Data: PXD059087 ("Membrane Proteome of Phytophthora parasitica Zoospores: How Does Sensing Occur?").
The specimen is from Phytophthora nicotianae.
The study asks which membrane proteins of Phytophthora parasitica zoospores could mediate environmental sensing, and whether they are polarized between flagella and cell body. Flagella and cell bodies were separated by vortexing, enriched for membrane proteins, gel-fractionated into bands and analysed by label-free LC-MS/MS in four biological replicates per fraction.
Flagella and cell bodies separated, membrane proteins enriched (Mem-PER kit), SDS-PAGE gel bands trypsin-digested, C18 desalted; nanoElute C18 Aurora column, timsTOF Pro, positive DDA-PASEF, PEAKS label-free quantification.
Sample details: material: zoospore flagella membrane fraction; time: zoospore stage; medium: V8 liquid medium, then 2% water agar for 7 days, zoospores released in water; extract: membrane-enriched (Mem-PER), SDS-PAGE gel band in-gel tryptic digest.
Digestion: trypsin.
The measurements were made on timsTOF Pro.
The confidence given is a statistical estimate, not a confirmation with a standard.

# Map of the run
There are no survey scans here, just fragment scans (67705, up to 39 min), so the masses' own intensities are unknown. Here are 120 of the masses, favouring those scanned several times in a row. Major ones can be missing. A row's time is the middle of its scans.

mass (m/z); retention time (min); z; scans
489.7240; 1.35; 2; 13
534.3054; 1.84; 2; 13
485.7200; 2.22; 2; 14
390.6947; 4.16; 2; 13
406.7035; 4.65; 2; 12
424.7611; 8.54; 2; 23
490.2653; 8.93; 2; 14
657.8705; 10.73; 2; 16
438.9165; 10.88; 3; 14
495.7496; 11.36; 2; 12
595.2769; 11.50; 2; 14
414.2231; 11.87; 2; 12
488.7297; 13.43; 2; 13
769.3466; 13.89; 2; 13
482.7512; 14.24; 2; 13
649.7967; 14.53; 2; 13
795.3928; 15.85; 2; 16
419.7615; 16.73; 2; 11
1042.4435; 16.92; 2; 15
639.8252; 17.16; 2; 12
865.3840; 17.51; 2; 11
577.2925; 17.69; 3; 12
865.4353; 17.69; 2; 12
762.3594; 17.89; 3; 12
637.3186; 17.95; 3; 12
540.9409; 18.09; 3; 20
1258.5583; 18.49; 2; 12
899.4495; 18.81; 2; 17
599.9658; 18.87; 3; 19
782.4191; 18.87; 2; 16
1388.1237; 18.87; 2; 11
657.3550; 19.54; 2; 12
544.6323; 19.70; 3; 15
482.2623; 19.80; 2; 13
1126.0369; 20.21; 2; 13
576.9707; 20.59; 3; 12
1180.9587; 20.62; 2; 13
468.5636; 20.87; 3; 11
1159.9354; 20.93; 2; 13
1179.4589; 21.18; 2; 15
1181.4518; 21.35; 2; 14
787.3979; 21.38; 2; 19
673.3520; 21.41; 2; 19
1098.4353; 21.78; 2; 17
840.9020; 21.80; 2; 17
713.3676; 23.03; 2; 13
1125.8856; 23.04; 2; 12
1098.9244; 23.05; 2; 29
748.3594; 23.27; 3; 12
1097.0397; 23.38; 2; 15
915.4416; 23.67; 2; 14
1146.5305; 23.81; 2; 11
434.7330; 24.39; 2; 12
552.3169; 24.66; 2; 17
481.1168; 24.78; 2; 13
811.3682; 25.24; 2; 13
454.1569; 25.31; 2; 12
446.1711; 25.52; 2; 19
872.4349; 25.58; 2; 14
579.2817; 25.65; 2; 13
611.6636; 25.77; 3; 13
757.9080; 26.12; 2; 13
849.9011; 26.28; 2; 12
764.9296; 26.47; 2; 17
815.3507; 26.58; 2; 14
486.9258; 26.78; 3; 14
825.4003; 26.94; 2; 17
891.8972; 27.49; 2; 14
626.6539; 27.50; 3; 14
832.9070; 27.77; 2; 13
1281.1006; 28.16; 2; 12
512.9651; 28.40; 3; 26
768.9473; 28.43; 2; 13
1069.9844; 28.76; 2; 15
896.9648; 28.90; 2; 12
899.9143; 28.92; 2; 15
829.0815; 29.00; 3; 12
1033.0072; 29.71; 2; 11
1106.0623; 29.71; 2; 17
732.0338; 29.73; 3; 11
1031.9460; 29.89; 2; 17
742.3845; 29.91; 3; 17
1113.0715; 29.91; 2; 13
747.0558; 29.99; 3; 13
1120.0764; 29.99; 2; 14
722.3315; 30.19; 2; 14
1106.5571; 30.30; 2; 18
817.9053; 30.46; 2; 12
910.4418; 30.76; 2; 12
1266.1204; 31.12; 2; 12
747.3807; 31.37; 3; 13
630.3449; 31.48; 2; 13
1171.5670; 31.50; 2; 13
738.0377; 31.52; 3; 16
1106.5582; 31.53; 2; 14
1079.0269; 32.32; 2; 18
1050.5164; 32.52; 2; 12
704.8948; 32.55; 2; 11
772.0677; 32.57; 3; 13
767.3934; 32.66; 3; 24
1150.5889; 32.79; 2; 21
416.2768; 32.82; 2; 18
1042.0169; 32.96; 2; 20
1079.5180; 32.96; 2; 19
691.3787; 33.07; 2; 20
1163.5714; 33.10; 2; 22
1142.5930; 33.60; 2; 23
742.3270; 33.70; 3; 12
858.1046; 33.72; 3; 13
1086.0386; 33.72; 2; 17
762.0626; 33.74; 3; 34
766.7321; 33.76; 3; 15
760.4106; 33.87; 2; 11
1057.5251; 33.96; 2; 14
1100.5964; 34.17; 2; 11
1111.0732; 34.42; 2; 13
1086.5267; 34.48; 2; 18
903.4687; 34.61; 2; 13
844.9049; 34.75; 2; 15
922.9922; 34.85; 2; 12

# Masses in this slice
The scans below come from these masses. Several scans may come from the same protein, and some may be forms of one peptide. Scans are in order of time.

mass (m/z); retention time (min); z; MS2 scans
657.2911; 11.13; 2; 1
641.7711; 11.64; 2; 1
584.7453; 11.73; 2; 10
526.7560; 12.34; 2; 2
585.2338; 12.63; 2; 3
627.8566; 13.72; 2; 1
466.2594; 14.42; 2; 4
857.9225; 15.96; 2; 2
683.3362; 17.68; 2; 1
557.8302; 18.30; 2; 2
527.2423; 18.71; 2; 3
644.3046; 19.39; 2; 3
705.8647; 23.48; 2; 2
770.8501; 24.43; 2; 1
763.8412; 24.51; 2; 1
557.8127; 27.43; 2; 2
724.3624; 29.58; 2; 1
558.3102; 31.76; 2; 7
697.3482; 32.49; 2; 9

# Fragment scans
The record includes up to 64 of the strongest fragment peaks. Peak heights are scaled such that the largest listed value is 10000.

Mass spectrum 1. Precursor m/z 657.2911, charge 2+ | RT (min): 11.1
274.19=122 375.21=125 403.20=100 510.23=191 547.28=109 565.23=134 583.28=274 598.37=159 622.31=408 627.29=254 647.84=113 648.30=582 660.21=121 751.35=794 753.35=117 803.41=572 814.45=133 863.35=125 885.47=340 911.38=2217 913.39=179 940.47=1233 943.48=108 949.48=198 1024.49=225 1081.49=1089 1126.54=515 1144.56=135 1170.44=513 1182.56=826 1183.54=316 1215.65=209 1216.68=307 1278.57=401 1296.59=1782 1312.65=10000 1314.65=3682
Leading candidate: MTGLC[Carbamidomethyl]ESDTTAK - strong, 90%
Source protein: Transmembrane protein (AM587_10013633, A0A0W8BZE1)
Labelled peaks: a4 at 375.21, b4 at 403.20, y6 at 622.31, y7 at 751.35, y8 at 911.38, y10 at 1081.49

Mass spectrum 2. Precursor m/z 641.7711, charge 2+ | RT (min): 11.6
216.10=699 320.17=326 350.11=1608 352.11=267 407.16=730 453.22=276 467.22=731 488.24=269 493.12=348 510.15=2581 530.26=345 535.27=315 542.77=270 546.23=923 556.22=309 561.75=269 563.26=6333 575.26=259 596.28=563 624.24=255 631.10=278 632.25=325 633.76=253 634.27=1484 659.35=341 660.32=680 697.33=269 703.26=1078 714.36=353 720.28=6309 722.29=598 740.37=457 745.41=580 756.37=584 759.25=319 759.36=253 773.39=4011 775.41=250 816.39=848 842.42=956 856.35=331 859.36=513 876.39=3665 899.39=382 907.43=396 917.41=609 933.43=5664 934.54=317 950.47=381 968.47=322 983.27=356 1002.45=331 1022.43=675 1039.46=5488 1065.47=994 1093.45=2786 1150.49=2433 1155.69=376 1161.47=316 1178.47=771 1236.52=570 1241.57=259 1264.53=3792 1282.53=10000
Leading candidate: NEYRPLC[Carbamidomethyl]C[Carbamidomethyl]GN - very strong, 99%
Source protein: Uncharacterized protein (AM587_10017260, W2L534)
Labelled peaks: int. YR at 320.17, y3 at 350.11, b3 at 407.16, b7^2 at 467.22, y4-17 at 493.12, y4 at 510.15, b4-17 at 546.23, b4 at 563.26, b5 at 660.32, y6-17 at 703.26, y6 at 720.28, a6 at 745.41, b6-17 at 756.37, b6 at 773.39, y7-17 at 859.36, y7 at 876.39, b7 at 933.43, y8-17 at 1022.43, y8 at 1039.46, a8 at 1065.47, b8 at 1093.45, b9 at 1150.49

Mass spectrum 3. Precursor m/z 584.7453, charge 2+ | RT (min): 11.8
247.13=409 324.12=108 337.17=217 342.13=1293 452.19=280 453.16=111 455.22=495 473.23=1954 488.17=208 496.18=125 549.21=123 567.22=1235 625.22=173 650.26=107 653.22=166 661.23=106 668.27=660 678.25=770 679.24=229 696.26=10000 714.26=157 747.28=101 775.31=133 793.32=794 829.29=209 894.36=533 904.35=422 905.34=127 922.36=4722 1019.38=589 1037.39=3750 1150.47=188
Leading candidate: AHQDDEPEDL - very strong, 99%
Source protein: Uncharacterized protein (AM587_10017260, W2L534)
Labelled peaks: y2 at 247.13, int. DEP-18 at 324.12, b3 at 337.17, int. DEP at 342.13, b4 at 452.19, y4-18 at 455.22, y4 at 473.23, int. HQDD at 496.18, b5-18 at 549.21, b5 at 567.22, a6 at 668.27, b6-18 at 678.25, b6-17 at 679.24, b6 at 696.26, b7-18 at 775.31, b7 at 793.32, a8 at 894.36, b8-18 at 904.35, b8-17 at 905.34, b8 at 922.36, b9-18 at 1019.38, b9 at 1037.39

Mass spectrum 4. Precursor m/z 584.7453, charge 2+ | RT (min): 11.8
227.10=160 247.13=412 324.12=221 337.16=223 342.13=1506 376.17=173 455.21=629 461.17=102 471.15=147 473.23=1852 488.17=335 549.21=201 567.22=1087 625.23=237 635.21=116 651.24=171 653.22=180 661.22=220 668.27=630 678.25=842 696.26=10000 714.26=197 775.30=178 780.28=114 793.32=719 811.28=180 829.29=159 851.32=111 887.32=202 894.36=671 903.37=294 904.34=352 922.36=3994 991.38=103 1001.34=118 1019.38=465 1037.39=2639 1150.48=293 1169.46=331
The same precursor as scan 3 and at about the same time. Shared peaks include that scan's b3, b5, b6, b7, b8, b9, y2 and y4.
Leading candidate: AHQDDEPEDL - very strong, 99%
Source protein: Uncharacterized protein (AM587_10017260, W2L534)
Labelled peaks: int. EP at 227.10, y2 at 247.13, int. DEP-18 at 324.12, b3 at 337.16, int. DEP at 342.13, y3 at 376.17, y4-18 at 455.21, y4 at 473.23, int. QDDE at 488.17, b5-18 at 549.21, b5 at 567.22, b6-18 at 678.25, b6 at 696.26, b7-18 at 775.30, b7 at 793.32, a8 at 894.36, b8-18 at 904.34, b8 at 922.36, b9-18 at 1019.38, b9 at 1037.39

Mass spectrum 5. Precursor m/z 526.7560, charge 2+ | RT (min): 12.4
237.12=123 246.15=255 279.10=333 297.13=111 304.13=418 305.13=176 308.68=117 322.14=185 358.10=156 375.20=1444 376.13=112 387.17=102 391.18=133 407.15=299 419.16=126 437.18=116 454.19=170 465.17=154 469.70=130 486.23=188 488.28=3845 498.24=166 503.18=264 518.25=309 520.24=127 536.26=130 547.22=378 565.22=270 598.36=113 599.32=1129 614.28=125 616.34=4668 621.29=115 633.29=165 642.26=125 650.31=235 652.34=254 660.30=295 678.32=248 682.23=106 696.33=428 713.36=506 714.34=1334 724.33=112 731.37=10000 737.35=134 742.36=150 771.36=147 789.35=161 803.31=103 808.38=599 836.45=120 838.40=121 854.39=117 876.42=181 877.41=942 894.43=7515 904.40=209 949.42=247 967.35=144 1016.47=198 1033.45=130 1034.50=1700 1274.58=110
Leading candidate: GTYDQLEAR - very strong, 99%
Source protein: Transmembrane protein (AM587_10013633, A0A0W8BZE1)
Labelled peaks: y2 at 246.15, b3-18 at 304.13, b3 at 322.14, y3 at 375.20, int. YDQ at 407.15, b4-18 at 419.16, y4 at 488.28, y8^2 at 498.24, precursor-17^2 at 518.25, int. YDQL at 520.24, b5-18 at 547.22, b5 at 565.22, y5-17 at 599.32, y5 at 616.34, a6 at 650.31, b6-18 at 660.30, b6 at 678.32, y6-18 at 713.36, y6-17 at 714.34, y6 at 731.37, b7-18 at 789.35, y7-18 at 876.42, y7-17 at 877.41, y7 at 894.43

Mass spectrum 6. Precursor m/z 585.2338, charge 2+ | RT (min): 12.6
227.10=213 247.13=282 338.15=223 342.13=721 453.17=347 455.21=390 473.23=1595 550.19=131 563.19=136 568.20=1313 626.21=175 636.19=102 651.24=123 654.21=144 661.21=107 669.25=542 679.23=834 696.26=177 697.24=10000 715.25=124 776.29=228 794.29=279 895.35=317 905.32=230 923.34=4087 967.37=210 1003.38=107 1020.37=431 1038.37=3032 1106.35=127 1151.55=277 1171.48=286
Against scan 3, the neutral mass is about 0.98 Da heavier. The peaks in common include scan 3's y2 and y4. Moved by the same mass: scan 3's b3 to 338.15, b4 to 453.17, b5 to 568.20, b6 to 697.24, b7 to 794.29.
Leading candidate: AHQ[Deamidated]DDEPEDL - strong, 95%
Source protein: Uncharacterized protein (AM587_10017260, W2L534)
Labelled peaks: y2 at 247.13, b3 at 338.15, int. DEP at 342.13, b4 at 453.17, y4-18 at 455.21, y4 at 473.23, b5-18 at 550.19, b5 at 568.20, a6 at 669.25, b6-18 at 679.23, b6 at 697.24, b7-18 at 776.29, b7 at 794.29, a8 at 895.35, b8-18 at 905.32, b8 at 923.34, b9 at 1038.37

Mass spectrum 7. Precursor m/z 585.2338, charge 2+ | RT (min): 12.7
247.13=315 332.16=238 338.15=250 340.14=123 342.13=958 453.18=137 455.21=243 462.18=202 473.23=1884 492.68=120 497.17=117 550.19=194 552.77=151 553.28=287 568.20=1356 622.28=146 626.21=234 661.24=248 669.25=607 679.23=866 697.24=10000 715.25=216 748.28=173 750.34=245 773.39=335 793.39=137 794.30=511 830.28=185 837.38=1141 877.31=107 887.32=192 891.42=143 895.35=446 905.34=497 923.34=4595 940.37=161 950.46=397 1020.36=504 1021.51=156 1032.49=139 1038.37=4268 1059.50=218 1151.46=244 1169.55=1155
Same precursor as scan 6 and at about the same time. Shared peaks include scan 6's b3, b4, b5, b6, b7, b8, b9 and y4.
Leading candidate: AHQ[Deamidated]DDEPEDL - strong, 95%
Source protein: Uncharacterized protein (AM587_10017260, W2L534)
Labelled peaks: b3 at 338.15, int. DEP at 342.13, b4 at 453.18, y4-18 at 455.21, b8^2 at 462.18, y4 at 473.23, b5-18 at 550.19, b5 at 568.20, a6 at 669.25, b6-18 at 679.23, b6 at 697.24, b7 at 794.30, a8 at 895.35, b8-18 at 905.34, b8 at 923.34, b9-18 at 1020.36, b9 at 1038.37

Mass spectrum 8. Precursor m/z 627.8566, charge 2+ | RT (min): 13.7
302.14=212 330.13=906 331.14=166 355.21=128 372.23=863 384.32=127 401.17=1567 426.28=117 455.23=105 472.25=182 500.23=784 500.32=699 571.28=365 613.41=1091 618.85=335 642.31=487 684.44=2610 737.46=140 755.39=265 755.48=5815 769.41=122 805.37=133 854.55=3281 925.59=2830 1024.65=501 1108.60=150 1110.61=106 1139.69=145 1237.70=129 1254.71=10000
Leading candidate: DDVAVAAIKPQK - very strong, 99%
Source protein: Uncharacterized protein (AM587_10017260, W2L534)
Labelled peaks: a3 at 302.14, b3 at 330.13, y3 at 372.23, b4 at 401.17, b5 at 500.23, y4 at 500.32, b6 at 571.28, y5 at 613.41, precursor-18^2 at 618.85, b7 at 642.31, y6 at 684.44, b8 at 755.39, y7 at 755.48, y8 at 854.55, y9 at 925.59, y10 at 1024.65, b11 at 1108.60, y11 at 1139.69, precursor at 1254.71

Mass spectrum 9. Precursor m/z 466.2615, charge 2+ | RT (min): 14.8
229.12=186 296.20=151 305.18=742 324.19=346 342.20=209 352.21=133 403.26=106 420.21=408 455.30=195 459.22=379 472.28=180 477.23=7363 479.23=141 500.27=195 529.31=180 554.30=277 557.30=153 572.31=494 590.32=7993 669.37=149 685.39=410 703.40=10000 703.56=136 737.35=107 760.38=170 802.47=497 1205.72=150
Leading candidate: EVLLGDTGK - very strong, 99%
Source protein: Transmembrane protein (AM587_10013633, A0A0W8BZE1)
Labelled peaks: b2 at 229.12, y3 at 305.18, b3-18 at 324.19, b3 at 342.20, y7^2 at 352.21, y4 at 420.21, y5-18 at 459.22, y5 at 477.23, y6-18 at 572.31, y6 at 590.32, y7-18 at 685.39, y7 at 703.40, y8 at 802.47

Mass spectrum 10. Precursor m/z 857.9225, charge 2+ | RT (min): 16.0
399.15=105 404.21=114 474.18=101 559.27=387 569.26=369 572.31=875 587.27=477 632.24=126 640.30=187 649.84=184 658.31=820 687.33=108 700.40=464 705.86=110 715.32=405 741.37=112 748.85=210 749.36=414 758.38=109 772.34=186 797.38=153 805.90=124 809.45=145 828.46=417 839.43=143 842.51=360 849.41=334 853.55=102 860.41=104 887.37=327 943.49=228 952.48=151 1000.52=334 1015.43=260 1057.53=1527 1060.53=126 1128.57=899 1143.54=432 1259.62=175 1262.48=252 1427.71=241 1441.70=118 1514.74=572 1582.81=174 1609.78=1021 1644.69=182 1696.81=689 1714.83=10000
Leading candidate: AESEGLAGGDGAKPAAGGLS - very strong, 99%
Source protein: Transmembrane protein (AM587_10013633, A0A0W8BZE1)
Labelled peaks: b4-18 at 399.15, y5 at 404.21, b5 at 474.18, a6 at 559.27, b6-18 at 569.26, y7 at 572.31, b6 at 587.27, b7-18 at 640.30, y16^2 at 649.84, b7 at 658.31, y8 at 700.40, b8 at 715.32, b18^2 at 748.85, y18-17^2 at 749.36, b9 at 772.34, y10 at 828.46, precursor-17^2 at 849.41, b10 at 887.37, y11 at 943.49, y12 at 1000.52, b12 at 1015.43, y13 at 1057.53, y14 at 1128.57, b13 at 1143.54, y17 at 1427.71, y18 at 1514.74, b19 at 1609.78, precursor at 1714.83

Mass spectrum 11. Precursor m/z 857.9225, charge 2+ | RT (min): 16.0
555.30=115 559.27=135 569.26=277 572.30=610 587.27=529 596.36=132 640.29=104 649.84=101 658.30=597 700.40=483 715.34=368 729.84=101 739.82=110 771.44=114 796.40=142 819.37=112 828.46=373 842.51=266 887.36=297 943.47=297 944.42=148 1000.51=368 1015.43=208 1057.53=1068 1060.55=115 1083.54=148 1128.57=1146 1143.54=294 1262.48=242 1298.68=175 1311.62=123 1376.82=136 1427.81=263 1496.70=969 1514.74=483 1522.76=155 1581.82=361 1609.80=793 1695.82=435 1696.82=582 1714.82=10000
The same precursor as scan 10 and at about the same time. The peaks in common include that scan's y8, y10, y11, y12, y13, y14, y16^2 and y18.
Leading candidate: AESEGLAGGDGAKPAAGGLS - very strong, 99%
Source protein: Transmembrane protein (AM587_10013633, A0A0W8BZE1)
Labelled peaks: a6 at 559.27, b6-18 at 569.26, y7 at 572.30, b6 at 587.27, b7-18 at 640.29, y16^2 at 649.84, b7 at 658.30, y8 at 700.40, b8 at 715.34, y9 at 771.44, b19-18^2 at 796.40, y10 at 828.46, b10 at 887.36, y11 at 943.47, y12 at 1000.51, b12 at 1015.43, y13 at 1057.53, y14 at 1128.57, b13 at 1143.54, y16 at 1298.68, b15 at 1311.62, b18 at 1496.70, y18 at 1514.74, b19 at 1609.80, precursor at 1714.82

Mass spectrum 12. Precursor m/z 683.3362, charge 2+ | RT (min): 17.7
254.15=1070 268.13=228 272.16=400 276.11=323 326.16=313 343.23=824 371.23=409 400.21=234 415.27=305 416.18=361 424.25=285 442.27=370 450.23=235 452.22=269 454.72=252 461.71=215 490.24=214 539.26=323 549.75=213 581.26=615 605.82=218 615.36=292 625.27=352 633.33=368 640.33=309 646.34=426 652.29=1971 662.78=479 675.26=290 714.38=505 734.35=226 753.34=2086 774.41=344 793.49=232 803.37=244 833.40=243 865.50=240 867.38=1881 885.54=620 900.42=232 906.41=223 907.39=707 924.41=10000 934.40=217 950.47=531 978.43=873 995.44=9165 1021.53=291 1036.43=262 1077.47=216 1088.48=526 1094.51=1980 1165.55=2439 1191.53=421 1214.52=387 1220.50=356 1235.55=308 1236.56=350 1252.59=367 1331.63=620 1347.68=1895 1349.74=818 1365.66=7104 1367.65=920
Leading candidate: LSAVAGNTAMSGMR - very strong, 99%
Source protein: Transmembrane protein (AM587_10013633, A0A0W8BZE1)
Labelled peaks: b3-18 at 254.15, b3 at 272.16, a4 at 343.23, b4 at 371.23, b5-18 at 424.25, b5 at 442.27, y5 at 581.26, y6 at 652.29, b8 at 714.38, y7 at 753.34, y8 at 867.38, y9 at 924.41, y10-17 at 978.43, y10 at 995.44, y11 at 1094.51, y12 at 1165.55, y13-17 at 1235.55, y13-17 iso1 at 1236.56, y13 at 1252.59, precursor at 1365.66

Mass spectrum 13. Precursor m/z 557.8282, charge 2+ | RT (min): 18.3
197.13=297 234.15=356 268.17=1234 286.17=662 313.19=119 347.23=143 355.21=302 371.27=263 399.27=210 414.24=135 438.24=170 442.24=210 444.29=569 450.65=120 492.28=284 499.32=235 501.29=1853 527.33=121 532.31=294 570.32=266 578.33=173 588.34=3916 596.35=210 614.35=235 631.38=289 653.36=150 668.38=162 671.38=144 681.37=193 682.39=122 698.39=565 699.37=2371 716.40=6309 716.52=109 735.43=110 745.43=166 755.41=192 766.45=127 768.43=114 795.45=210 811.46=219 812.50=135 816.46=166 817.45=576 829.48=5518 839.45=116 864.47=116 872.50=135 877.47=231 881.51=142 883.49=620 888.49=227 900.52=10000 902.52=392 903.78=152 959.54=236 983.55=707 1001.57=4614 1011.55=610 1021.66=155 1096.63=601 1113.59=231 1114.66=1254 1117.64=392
Leading candidate: ITALQSGPLSK - very strong, 99%
Source protein: Transmembrane protein (AM587_10013633, A0A0W8BZE1)
Labelled peaks: b2-18 at 197.13, y2 at 234.15, b3-18 at 268.17, b3 at 286.17, y3 at 347.23, a4 at 371.27, b4 at 399.27, int. TALQ at 414.24, y4 at 444.29, y10-18^2 at 492.28, y10^2 at 501.29, b5 at 527.33, y6-18 at 570.32, y6 at 588.34, b6-18 at 596.35, b6 at 614.35, b7-18 at 653.36, b7 at 671.38, y7-18 at 698.39, y7-17 at 699.37, y7 at 716.40, b8 at 768.43, y8-18 at 811.46, y8 at 829.48, b9 at 881.51, y9-17 at 883.49, y9 at 900.52, y10-18 at 983.55, y10 at 1001.57, precursor at 1114.66

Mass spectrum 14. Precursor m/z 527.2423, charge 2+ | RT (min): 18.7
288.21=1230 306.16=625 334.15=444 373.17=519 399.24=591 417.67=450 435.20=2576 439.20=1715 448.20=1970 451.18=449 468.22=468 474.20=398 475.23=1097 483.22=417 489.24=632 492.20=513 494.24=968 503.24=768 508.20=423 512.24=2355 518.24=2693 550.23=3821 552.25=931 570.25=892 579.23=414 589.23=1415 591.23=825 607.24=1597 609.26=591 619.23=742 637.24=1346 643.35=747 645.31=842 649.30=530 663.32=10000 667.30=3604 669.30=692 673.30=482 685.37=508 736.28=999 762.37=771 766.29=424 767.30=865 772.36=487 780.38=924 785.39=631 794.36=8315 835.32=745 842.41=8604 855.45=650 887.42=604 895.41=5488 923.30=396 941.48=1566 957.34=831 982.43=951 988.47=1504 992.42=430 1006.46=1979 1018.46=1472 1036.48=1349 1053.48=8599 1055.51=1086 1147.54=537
Leading candidate: ASTMLDEMR - very strong, 99%
Source protein: Transmembrane protein (AM587_10013633, A0A0W8BZE1)
Labelled peaks: y2 at 306.16, y3 at 435.20, y7-18^2 at 439.20, precursor-18^2 at 518.24, y4 at 550.23, y5-18 at 645.31, y5 at 663.32, y6 at 794.36, y7 at 895.41, y8 at 982.43

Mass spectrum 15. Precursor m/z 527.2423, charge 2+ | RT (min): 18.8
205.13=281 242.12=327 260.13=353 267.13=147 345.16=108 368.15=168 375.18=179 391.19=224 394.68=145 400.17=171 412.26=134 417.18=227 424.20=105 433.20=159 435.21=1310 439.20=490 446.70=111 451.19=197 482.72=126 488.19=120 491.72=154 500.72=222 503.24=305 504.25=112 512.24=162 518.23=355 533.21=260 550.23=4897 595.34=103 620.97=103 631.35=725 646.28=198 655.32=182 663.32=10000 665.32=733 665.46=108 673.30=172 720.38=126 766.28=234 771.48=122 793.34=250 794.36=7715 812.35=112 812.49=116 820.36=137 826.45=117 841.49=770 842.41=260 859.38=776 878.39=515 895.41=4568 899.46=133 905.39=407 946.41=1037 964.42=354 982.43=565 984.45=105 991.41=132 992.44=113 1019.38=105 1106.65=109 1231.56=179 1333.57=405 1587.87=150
The same precursor as scan 14 and at about the same time. Recurring here: that scan's y3, y4, y5, y6, y7 and y8.
Leading candidate: ASTMLDEMR - very strong, 99%
Source protein: Transmembrane protein (AM587_10013633, A0A0W8BZE1)
Labelled peaks: b3-18 at 242.12, b3 at 260.13, y3 at 435.21, y7-18^2 at 439.20, y8-18^2 at 482.72, y8^2 at 491.72, b5 at 504.25, precursor-18^2 at 518.23, y4-17 at 533.21, y4 at 550.23, y5-17 at 646.28, y5 at 663.32, y6 at 794.36, y7-17 at 878.39, y7 at 895.41, y8-18 at 964.42, y8 at 982.43

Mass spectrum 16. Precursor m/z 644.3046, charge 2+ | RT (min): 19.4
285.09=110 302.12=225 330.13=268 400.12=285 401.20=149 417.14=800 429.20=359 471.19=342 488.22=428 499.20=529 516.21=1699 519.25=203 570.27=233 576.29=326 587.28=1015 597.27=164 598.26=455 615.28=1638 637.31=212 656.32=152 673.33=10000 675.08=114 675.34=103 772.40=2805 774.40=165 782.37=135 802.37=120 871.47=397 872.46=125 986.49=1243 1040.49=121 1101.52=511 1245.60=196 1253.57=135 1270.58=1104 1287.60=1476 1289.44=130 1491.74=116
Leading candidate: WDDVVPGGSEAR - very strong, 99%
Source protein: Transmembrane protein (AM587_10013633, A0A0W8BZE1)
Labelled peaks: b2 at 302.12, int. DDV at 330.13, b3 at 417.14, int. DDVV at 429.20, a4 at 488.22, b4 at 516.21, y5 at 519.25, a5 at 587.28, b5-18 at 597.27, b5 at 615.28, y7 at 673.33, y8 at 772.40, y9 at 871.47, y10 at 986.49, y11 at 1101.52, precursor at 1287.60

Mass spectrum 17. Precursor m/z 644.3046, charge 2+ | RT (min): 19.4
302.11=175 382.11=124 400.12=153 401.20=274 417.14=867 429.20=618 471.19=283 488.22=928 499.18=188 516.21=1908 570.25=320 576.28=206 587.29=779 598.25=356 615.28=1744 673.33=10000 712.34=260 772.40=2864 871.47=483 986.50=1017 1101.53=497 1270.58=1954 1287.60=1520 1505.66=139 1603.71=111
Same precursor as scan 16 and at about the same time. The peaks in common include scan 16's b3, b4, b5, y7, y8, y9, y10 and y11.
Leading candidate: WDDVVPGGSEAR - very strong, 99%
Source protein: Transmembrane protein (AM587_10013633, A0A0W8BZE1)
Labelled peaks: b2 at 302.11, b3 at 417.14, int. DDVV at 429.20, a4 at 488.22, b4 at 516.21, y6 at 576.28, a5 at 587.29, b5 at 615.28, y7 at 673.33, b6 at 712.34, y8 at 772.40, y9 at 871.47, y10 at 986.50, y11 at 1101.53, precursor at 1287.60

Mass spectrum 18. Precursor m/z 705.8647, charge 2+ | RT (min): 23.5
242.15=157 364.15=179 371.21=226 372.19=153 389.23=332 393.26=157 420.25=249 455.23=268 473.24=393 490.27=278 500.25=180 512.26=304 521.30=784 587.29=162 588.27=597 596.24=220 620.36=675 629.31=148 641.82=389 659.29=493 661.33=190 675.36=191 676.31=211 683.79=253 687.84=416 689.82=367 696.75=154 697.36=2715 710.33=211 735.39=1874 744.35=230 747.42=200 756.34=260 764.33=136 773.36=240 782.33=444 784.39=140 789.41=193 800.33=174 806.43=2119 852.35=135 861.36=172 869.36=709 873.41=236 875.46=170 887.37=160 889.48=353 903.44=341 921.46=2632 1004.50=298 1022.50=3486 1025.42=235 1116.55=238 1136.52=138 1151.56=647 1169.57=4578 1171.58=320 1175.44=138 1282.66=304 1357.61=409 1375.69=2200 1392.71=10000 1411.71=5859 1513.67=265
Leading candidate: QLFTDADVTTATK - very strong, 99%
Source protein: Transmembrane protein (AM587_10013633, A0A0W8BZE1)
Labelled peaks: b2 at 242.15, int. FTD at 364.15, b3-18 at 371.21, b3-17 at 372.19, y4 at 420.25, b4-17 at 473.24, b4 at 490.27, y5 at 521.30, b5-18 at 587.29, b5-17 at 588.27, y6 at 620.36, y7 at 735.39, b7-18 at 773.36, y8 at 806.43, b8-17 at 873.41, y9-18 at 903.44, y9 at 921.46, y10-18 at 1004.50, y10 at 1022.50, y11-18 at 1151.56, y11 at 1169.57, y12 at 1282.66

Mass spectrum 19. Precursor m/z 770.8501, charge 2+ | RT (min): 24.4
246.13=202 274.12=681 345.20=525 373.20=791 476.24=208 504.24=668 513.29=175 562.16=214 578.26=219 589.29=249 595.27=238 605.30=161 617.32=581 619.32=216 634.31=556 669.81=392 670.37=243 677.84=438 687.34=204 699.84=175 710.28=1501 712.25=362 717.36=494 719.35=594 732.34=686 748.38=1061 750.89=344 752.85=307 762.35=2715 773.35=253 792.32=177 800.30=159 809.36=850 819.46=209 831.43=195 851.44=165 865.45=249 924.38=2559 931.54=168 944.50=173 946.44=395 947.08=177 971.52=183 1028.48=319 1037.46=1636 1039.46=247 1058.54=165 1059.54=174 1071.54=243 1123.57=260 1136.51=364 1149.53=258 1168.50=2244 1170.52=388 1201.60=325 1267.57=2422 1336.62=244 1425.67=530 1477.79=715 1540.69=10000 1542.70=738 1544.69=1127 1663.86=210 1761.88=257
Leading candidate: C[Propionamide]VVMLDVDSC[Carbamidomethyl]NSK - moderate, 70%
Source protein: Transmembrane protein (AM587_10013633, A0A0W8BZE1), if the peptide is right
Labelled peaks: a2 at 246.13, b2 at 274.12, b3 at 373.20, a4 at 476.24, b4 at 504.24, b5 at 617.32, y6 at 710.28, b6 at 732.34, y7-17 at 792.32, y8 at 924.38, b8 at 946.44, y9 at 1037.46, y10 at 1168.50, y11 at 1267.57, precursor at 1540.69

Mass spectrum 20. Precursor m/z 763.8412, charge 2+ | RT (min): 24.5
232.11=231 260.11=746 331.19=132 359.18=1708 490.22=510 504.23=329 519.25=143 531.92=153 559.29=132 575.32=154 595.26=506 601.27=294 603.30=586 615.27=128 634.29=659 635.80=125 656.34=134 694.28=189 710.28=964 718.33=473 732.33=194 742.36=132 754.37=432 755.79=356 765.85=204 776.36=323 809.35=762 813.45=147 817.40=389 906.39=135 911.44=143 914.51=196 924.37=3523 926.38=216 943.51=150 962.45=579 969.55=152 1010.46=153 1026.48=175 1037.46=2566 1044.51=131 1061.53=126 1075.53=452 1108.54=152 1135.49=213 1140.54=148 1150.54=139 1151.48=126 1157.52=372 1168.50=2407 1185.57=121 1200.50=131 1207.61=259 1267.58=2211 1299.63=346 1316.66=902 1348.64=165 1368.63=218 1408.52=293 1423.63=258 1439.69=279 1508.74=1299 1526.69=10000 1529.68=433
Leading candidate: C[Carbamidomethyl]VVMLDVDSC[Carbamidomethyl]NSK - very strong, 99%
Source protein: Transmembrane protein (AM587_10013633, A0A0W8BZE1)
Labelled peaks: a2 at 232.11, b2 at 260.11, b3 at 359.18, b4 at 490.22, y5 at 595.26, b5 at 603.30, y11^2 at 634.29, y6 at 710.28, b6 at 718.33, y7 at 809.35, b7 at 817.40, y8 at 924.37, y9 at 1037.46, y10-17 at 1151.48, y10 at 1168.50, y11 at 1267.58, y12-18 at 1348.64

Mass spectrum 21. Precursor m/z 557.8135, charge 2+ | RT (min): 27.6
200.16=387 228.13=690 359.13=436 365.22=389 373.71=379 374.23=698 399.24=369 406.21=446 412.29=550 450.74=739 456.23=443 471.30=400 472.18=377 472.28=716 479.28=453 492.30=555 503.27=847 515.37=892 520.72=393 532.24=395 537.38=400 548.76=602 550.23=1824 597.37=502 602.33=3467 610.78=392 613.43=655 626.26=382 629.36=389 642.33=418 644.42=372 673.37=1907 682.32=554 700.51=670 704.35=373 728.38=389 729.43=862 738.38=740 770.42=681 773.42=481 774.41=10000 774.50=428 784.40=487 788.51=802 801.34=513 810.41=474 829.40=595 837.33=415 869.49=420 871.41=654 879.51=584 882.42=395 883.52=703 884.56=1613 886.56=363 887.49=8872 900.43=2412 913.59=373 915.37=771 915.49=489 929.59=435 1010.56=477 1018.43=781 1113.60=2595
Leading candidate: NLLTAVEQAR - strong, 90%
Source protein: Transmembrane protein (AM587_10013633, A0A0W8BZE1)
Labelled peaks: b2 at 228.13, y5 at 602.33, y6 at 673.37, y7 at 774.41, y8-18 at 869.49, y8 at 887.49

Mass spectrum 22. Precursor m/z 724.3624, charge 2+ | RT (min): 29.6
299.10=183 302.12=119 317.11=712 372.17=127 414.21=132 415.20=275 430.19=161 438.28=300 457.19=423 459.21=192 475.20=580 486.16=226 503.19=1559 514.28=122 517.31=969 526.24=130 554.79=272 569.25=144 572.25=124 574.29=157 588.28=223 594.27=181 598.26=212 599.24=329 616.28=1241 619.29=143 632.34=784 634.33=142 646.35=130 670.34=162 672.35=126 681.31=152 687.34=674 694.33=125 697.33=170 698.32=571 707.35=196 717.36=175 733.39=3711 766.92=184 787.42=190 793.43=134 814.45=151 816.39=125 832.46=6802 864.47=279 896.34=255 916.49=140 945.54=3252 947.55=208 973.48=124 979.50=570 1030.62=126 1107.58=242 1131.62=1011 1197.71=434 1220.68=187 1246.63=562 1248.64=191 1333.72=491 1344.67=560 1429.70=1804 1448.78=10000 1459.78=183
Leading candidate: NSDWIVTDGATLR - very strong, 99%
Source protein: Transmembrane protein (AM587_10013633, A0A0W8BZE1)
Labelled peaks: b3-18 at 299.10, int. DW at 302.12, b3 at 317.11, a4 at 475.20, b4-17 at 486.16, b4 at 503.19, y5 at 517.31, a5 at 588.28, b5-18 at 598.26, b5-17 at 599.24, b5 at 616.28, y6 at 632.34, b6-18 at 697.33, b6-17 at 698.32, y7 at 733.39, y8-18 at 814.45, b7 at 816.39, y8 at 832.46, y9 at 945.54, y10 at 1131.62, y11 at 1246.63

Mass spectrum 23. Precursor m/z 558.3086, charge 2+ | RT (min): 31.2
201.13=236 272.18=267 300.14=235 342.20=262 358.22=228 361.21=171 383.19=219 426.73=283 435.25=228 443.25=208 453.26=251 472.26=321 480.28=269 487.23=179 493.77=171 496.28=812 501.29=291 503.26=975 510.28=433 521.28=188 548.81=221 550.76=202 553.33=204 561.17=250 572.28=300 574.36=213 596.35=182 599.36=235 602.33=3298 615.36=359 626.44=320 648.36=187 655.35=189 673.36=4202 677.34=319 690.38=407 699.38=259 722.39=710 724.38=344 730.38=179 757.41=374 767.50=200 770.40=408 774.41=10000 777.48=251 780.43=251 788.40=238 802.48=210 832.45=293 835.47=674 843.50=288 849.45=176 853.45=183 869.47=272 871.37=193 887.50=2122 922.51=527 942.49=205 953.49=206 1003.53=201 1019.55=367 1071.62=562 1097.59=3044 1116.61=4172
Compared with scan 21, this peptide measures about 0.99 Da heavier. Recurring here: that scan's y5, y6, y7 and y8.
Leading candidate: N[Deamidated]LLTAVEQAR - strong, 95%
Source protein: Transmembrane protein (AM587_10013633, A0A0W8BZE1)
Labelled peaks: b3 at 342.20, y8-18^2 at 435.25, b4 at 443.25, b5-18 at 496.28, y4 at 503.26, y5 at 602.33, y6-18 at 655.35, y6 at 673.36, y7 at 774.41, y8 at 887.50

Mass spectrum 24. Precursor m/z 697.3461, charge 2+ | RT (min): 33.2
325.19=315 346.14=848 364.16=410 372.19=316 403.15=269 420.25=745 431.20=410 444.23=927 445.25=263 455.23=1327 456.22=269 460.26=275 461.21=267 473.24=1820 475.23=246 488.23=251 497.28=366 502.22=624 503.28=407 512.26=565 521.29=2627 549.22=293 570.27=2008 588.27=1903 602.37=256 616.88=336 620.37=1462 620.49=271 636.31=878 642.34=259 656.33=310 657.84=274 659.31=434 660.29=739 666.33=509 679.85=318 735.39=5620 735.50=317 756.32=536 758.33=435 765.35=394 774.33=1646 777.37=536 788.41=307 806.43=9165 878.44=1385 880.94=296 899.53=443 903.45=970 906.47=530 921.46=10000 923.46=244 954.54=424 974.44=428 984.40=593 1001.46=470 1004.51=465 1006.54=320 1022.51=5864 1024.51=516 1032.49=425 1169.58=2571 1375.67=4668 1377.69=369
Compared with scan 18, the neutral mass is about 17.04 Da lighter. Shared peaks include that scan's y4, y5, y6, y7, y8, y9, y10 and y11. Moved by the same mass: that scan's b4 to 473.24.
Leading candidate: [Gln->pyro-Glu]-QLFTDADVTTATK - very strong, 99%
Source protein: Transmembrane protein (AM587_10013633, A0A0W8BZE1)
Labelled peaks: b3 at 372.19, int. TDAD at 403.15, y4 at 420.25, a4 at 445.25, b4-18 at 455.23, b4 at 473.24, y5-18 at 503.28, y5 at 521.29, b5-18 at 570.27, b5 at 588.27, y6 at 620.37, b6 at 659.31, y7 at 735.39, b7-18 at 756.32, b7 at 774.33, y8-18 at 788.41, y8 at 806.43, y9-18 at 903.45, y9 at 921.46, y10-18 at 1004.51, y10 at 1022.51, y11 at 1169.58

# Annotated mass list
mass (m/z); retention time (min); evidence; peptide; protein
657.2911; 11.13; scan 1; MTGLC[Carbamidomethyl]ESDTTAK; Transmembrane protein (A0A0W8BZE1)
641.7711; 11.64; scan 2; NEYRPLC[Carbamidomethyl]C[Carbamidomethyl]GN; Uncharacterized protein (W2L534)
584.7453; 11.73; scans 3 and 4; AHQDDEPEDL; Uncharacterized protein (W2L534)
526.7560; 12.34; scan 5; GTYDQLEAR; Transmembrane protein (A0A0W8BZE1)
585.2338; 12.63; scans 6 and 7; AHQ[Deamidated]DDEPEDL; Uncharacterized protein (W2L534)
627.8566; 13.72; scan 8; DDVAVAAIKPQK; Uncharacterized protein (W2L534)
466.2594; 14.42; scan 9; EVLLGDTGK; Transmembrane protein (A0A0W8BZE1)
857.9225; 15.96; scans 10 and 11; AESEGLAGGDGAKPAAGGLS; Transmembrane protein (A0A0W8BZE1)
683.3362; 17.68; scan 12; LSAVAGNTAMSGMR; Transmembrane protein (A0A0W8BZE1)
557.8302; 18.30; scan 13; ITALQSGPLSK; Transmembrane protein (A0A0W8BZE1)
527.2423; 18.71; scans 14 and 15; ASTMLDEMR; Transmembrane protein (A0A0W8BZE1)
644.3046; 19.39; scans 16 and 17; WDDVVPGGSEAR; Transmembrane protein (A0A0W8BZE1)
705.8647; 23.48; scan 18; QLFTDADVTTATK; Transmembrane protein (A0A0W8BZE1)
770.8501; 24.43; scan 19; C[Propionamide]VVMLDVDSC[Carbamidomethyl]NSK (uncertain); Transmembrane protein (A0A0W8BZE1), if the peptide is right
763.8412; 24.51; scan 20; C[Carbamidomethyl]VVMLDVDSC[Carbamidomethyl]NSK; Transmembrane protein (A0A0W8BZE1)
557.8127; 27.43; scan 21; NLLTAVEQAR; Transmembrane protein (A0A0W8BZE1)
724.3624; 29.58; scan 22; NSDWIVTDGATLR; Transmembrane protein (A0A0W8BZE1)
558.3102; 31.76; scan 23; N[Deamidated]LLTAVEQAR; Transmembrane protein (A0A0W8BZE1)
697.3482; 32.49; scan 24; [Gln->pyro-Glu]-QLFTDADVTTATK; Transmembrane protein (A0A0W8BZE1)

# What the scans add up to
- Scans 1, 5, 9, 10, 11, 12, 13, 14, 15, 16, 17, 18, 20, 21, 22, 23 and 24: 12 peptides of Transmembrane protein (AM587_10013633, A0A0W8BZE1). These scans cover residues 85-98, 145-157, 168-179, 181-193, 326-338, 669-680, 704-721, 744-754, 764-773, 834-842 and 855-874 of its 891 residues. Scan 19 may belong here too.
- Scans 2, 3, 4, 6, 7 and 8: 3 peptides of Uncharacterized protein (AM587_10017260, W2L534). These scans cover residues 21-32, 38-47 and 117-126 of its 126 residues.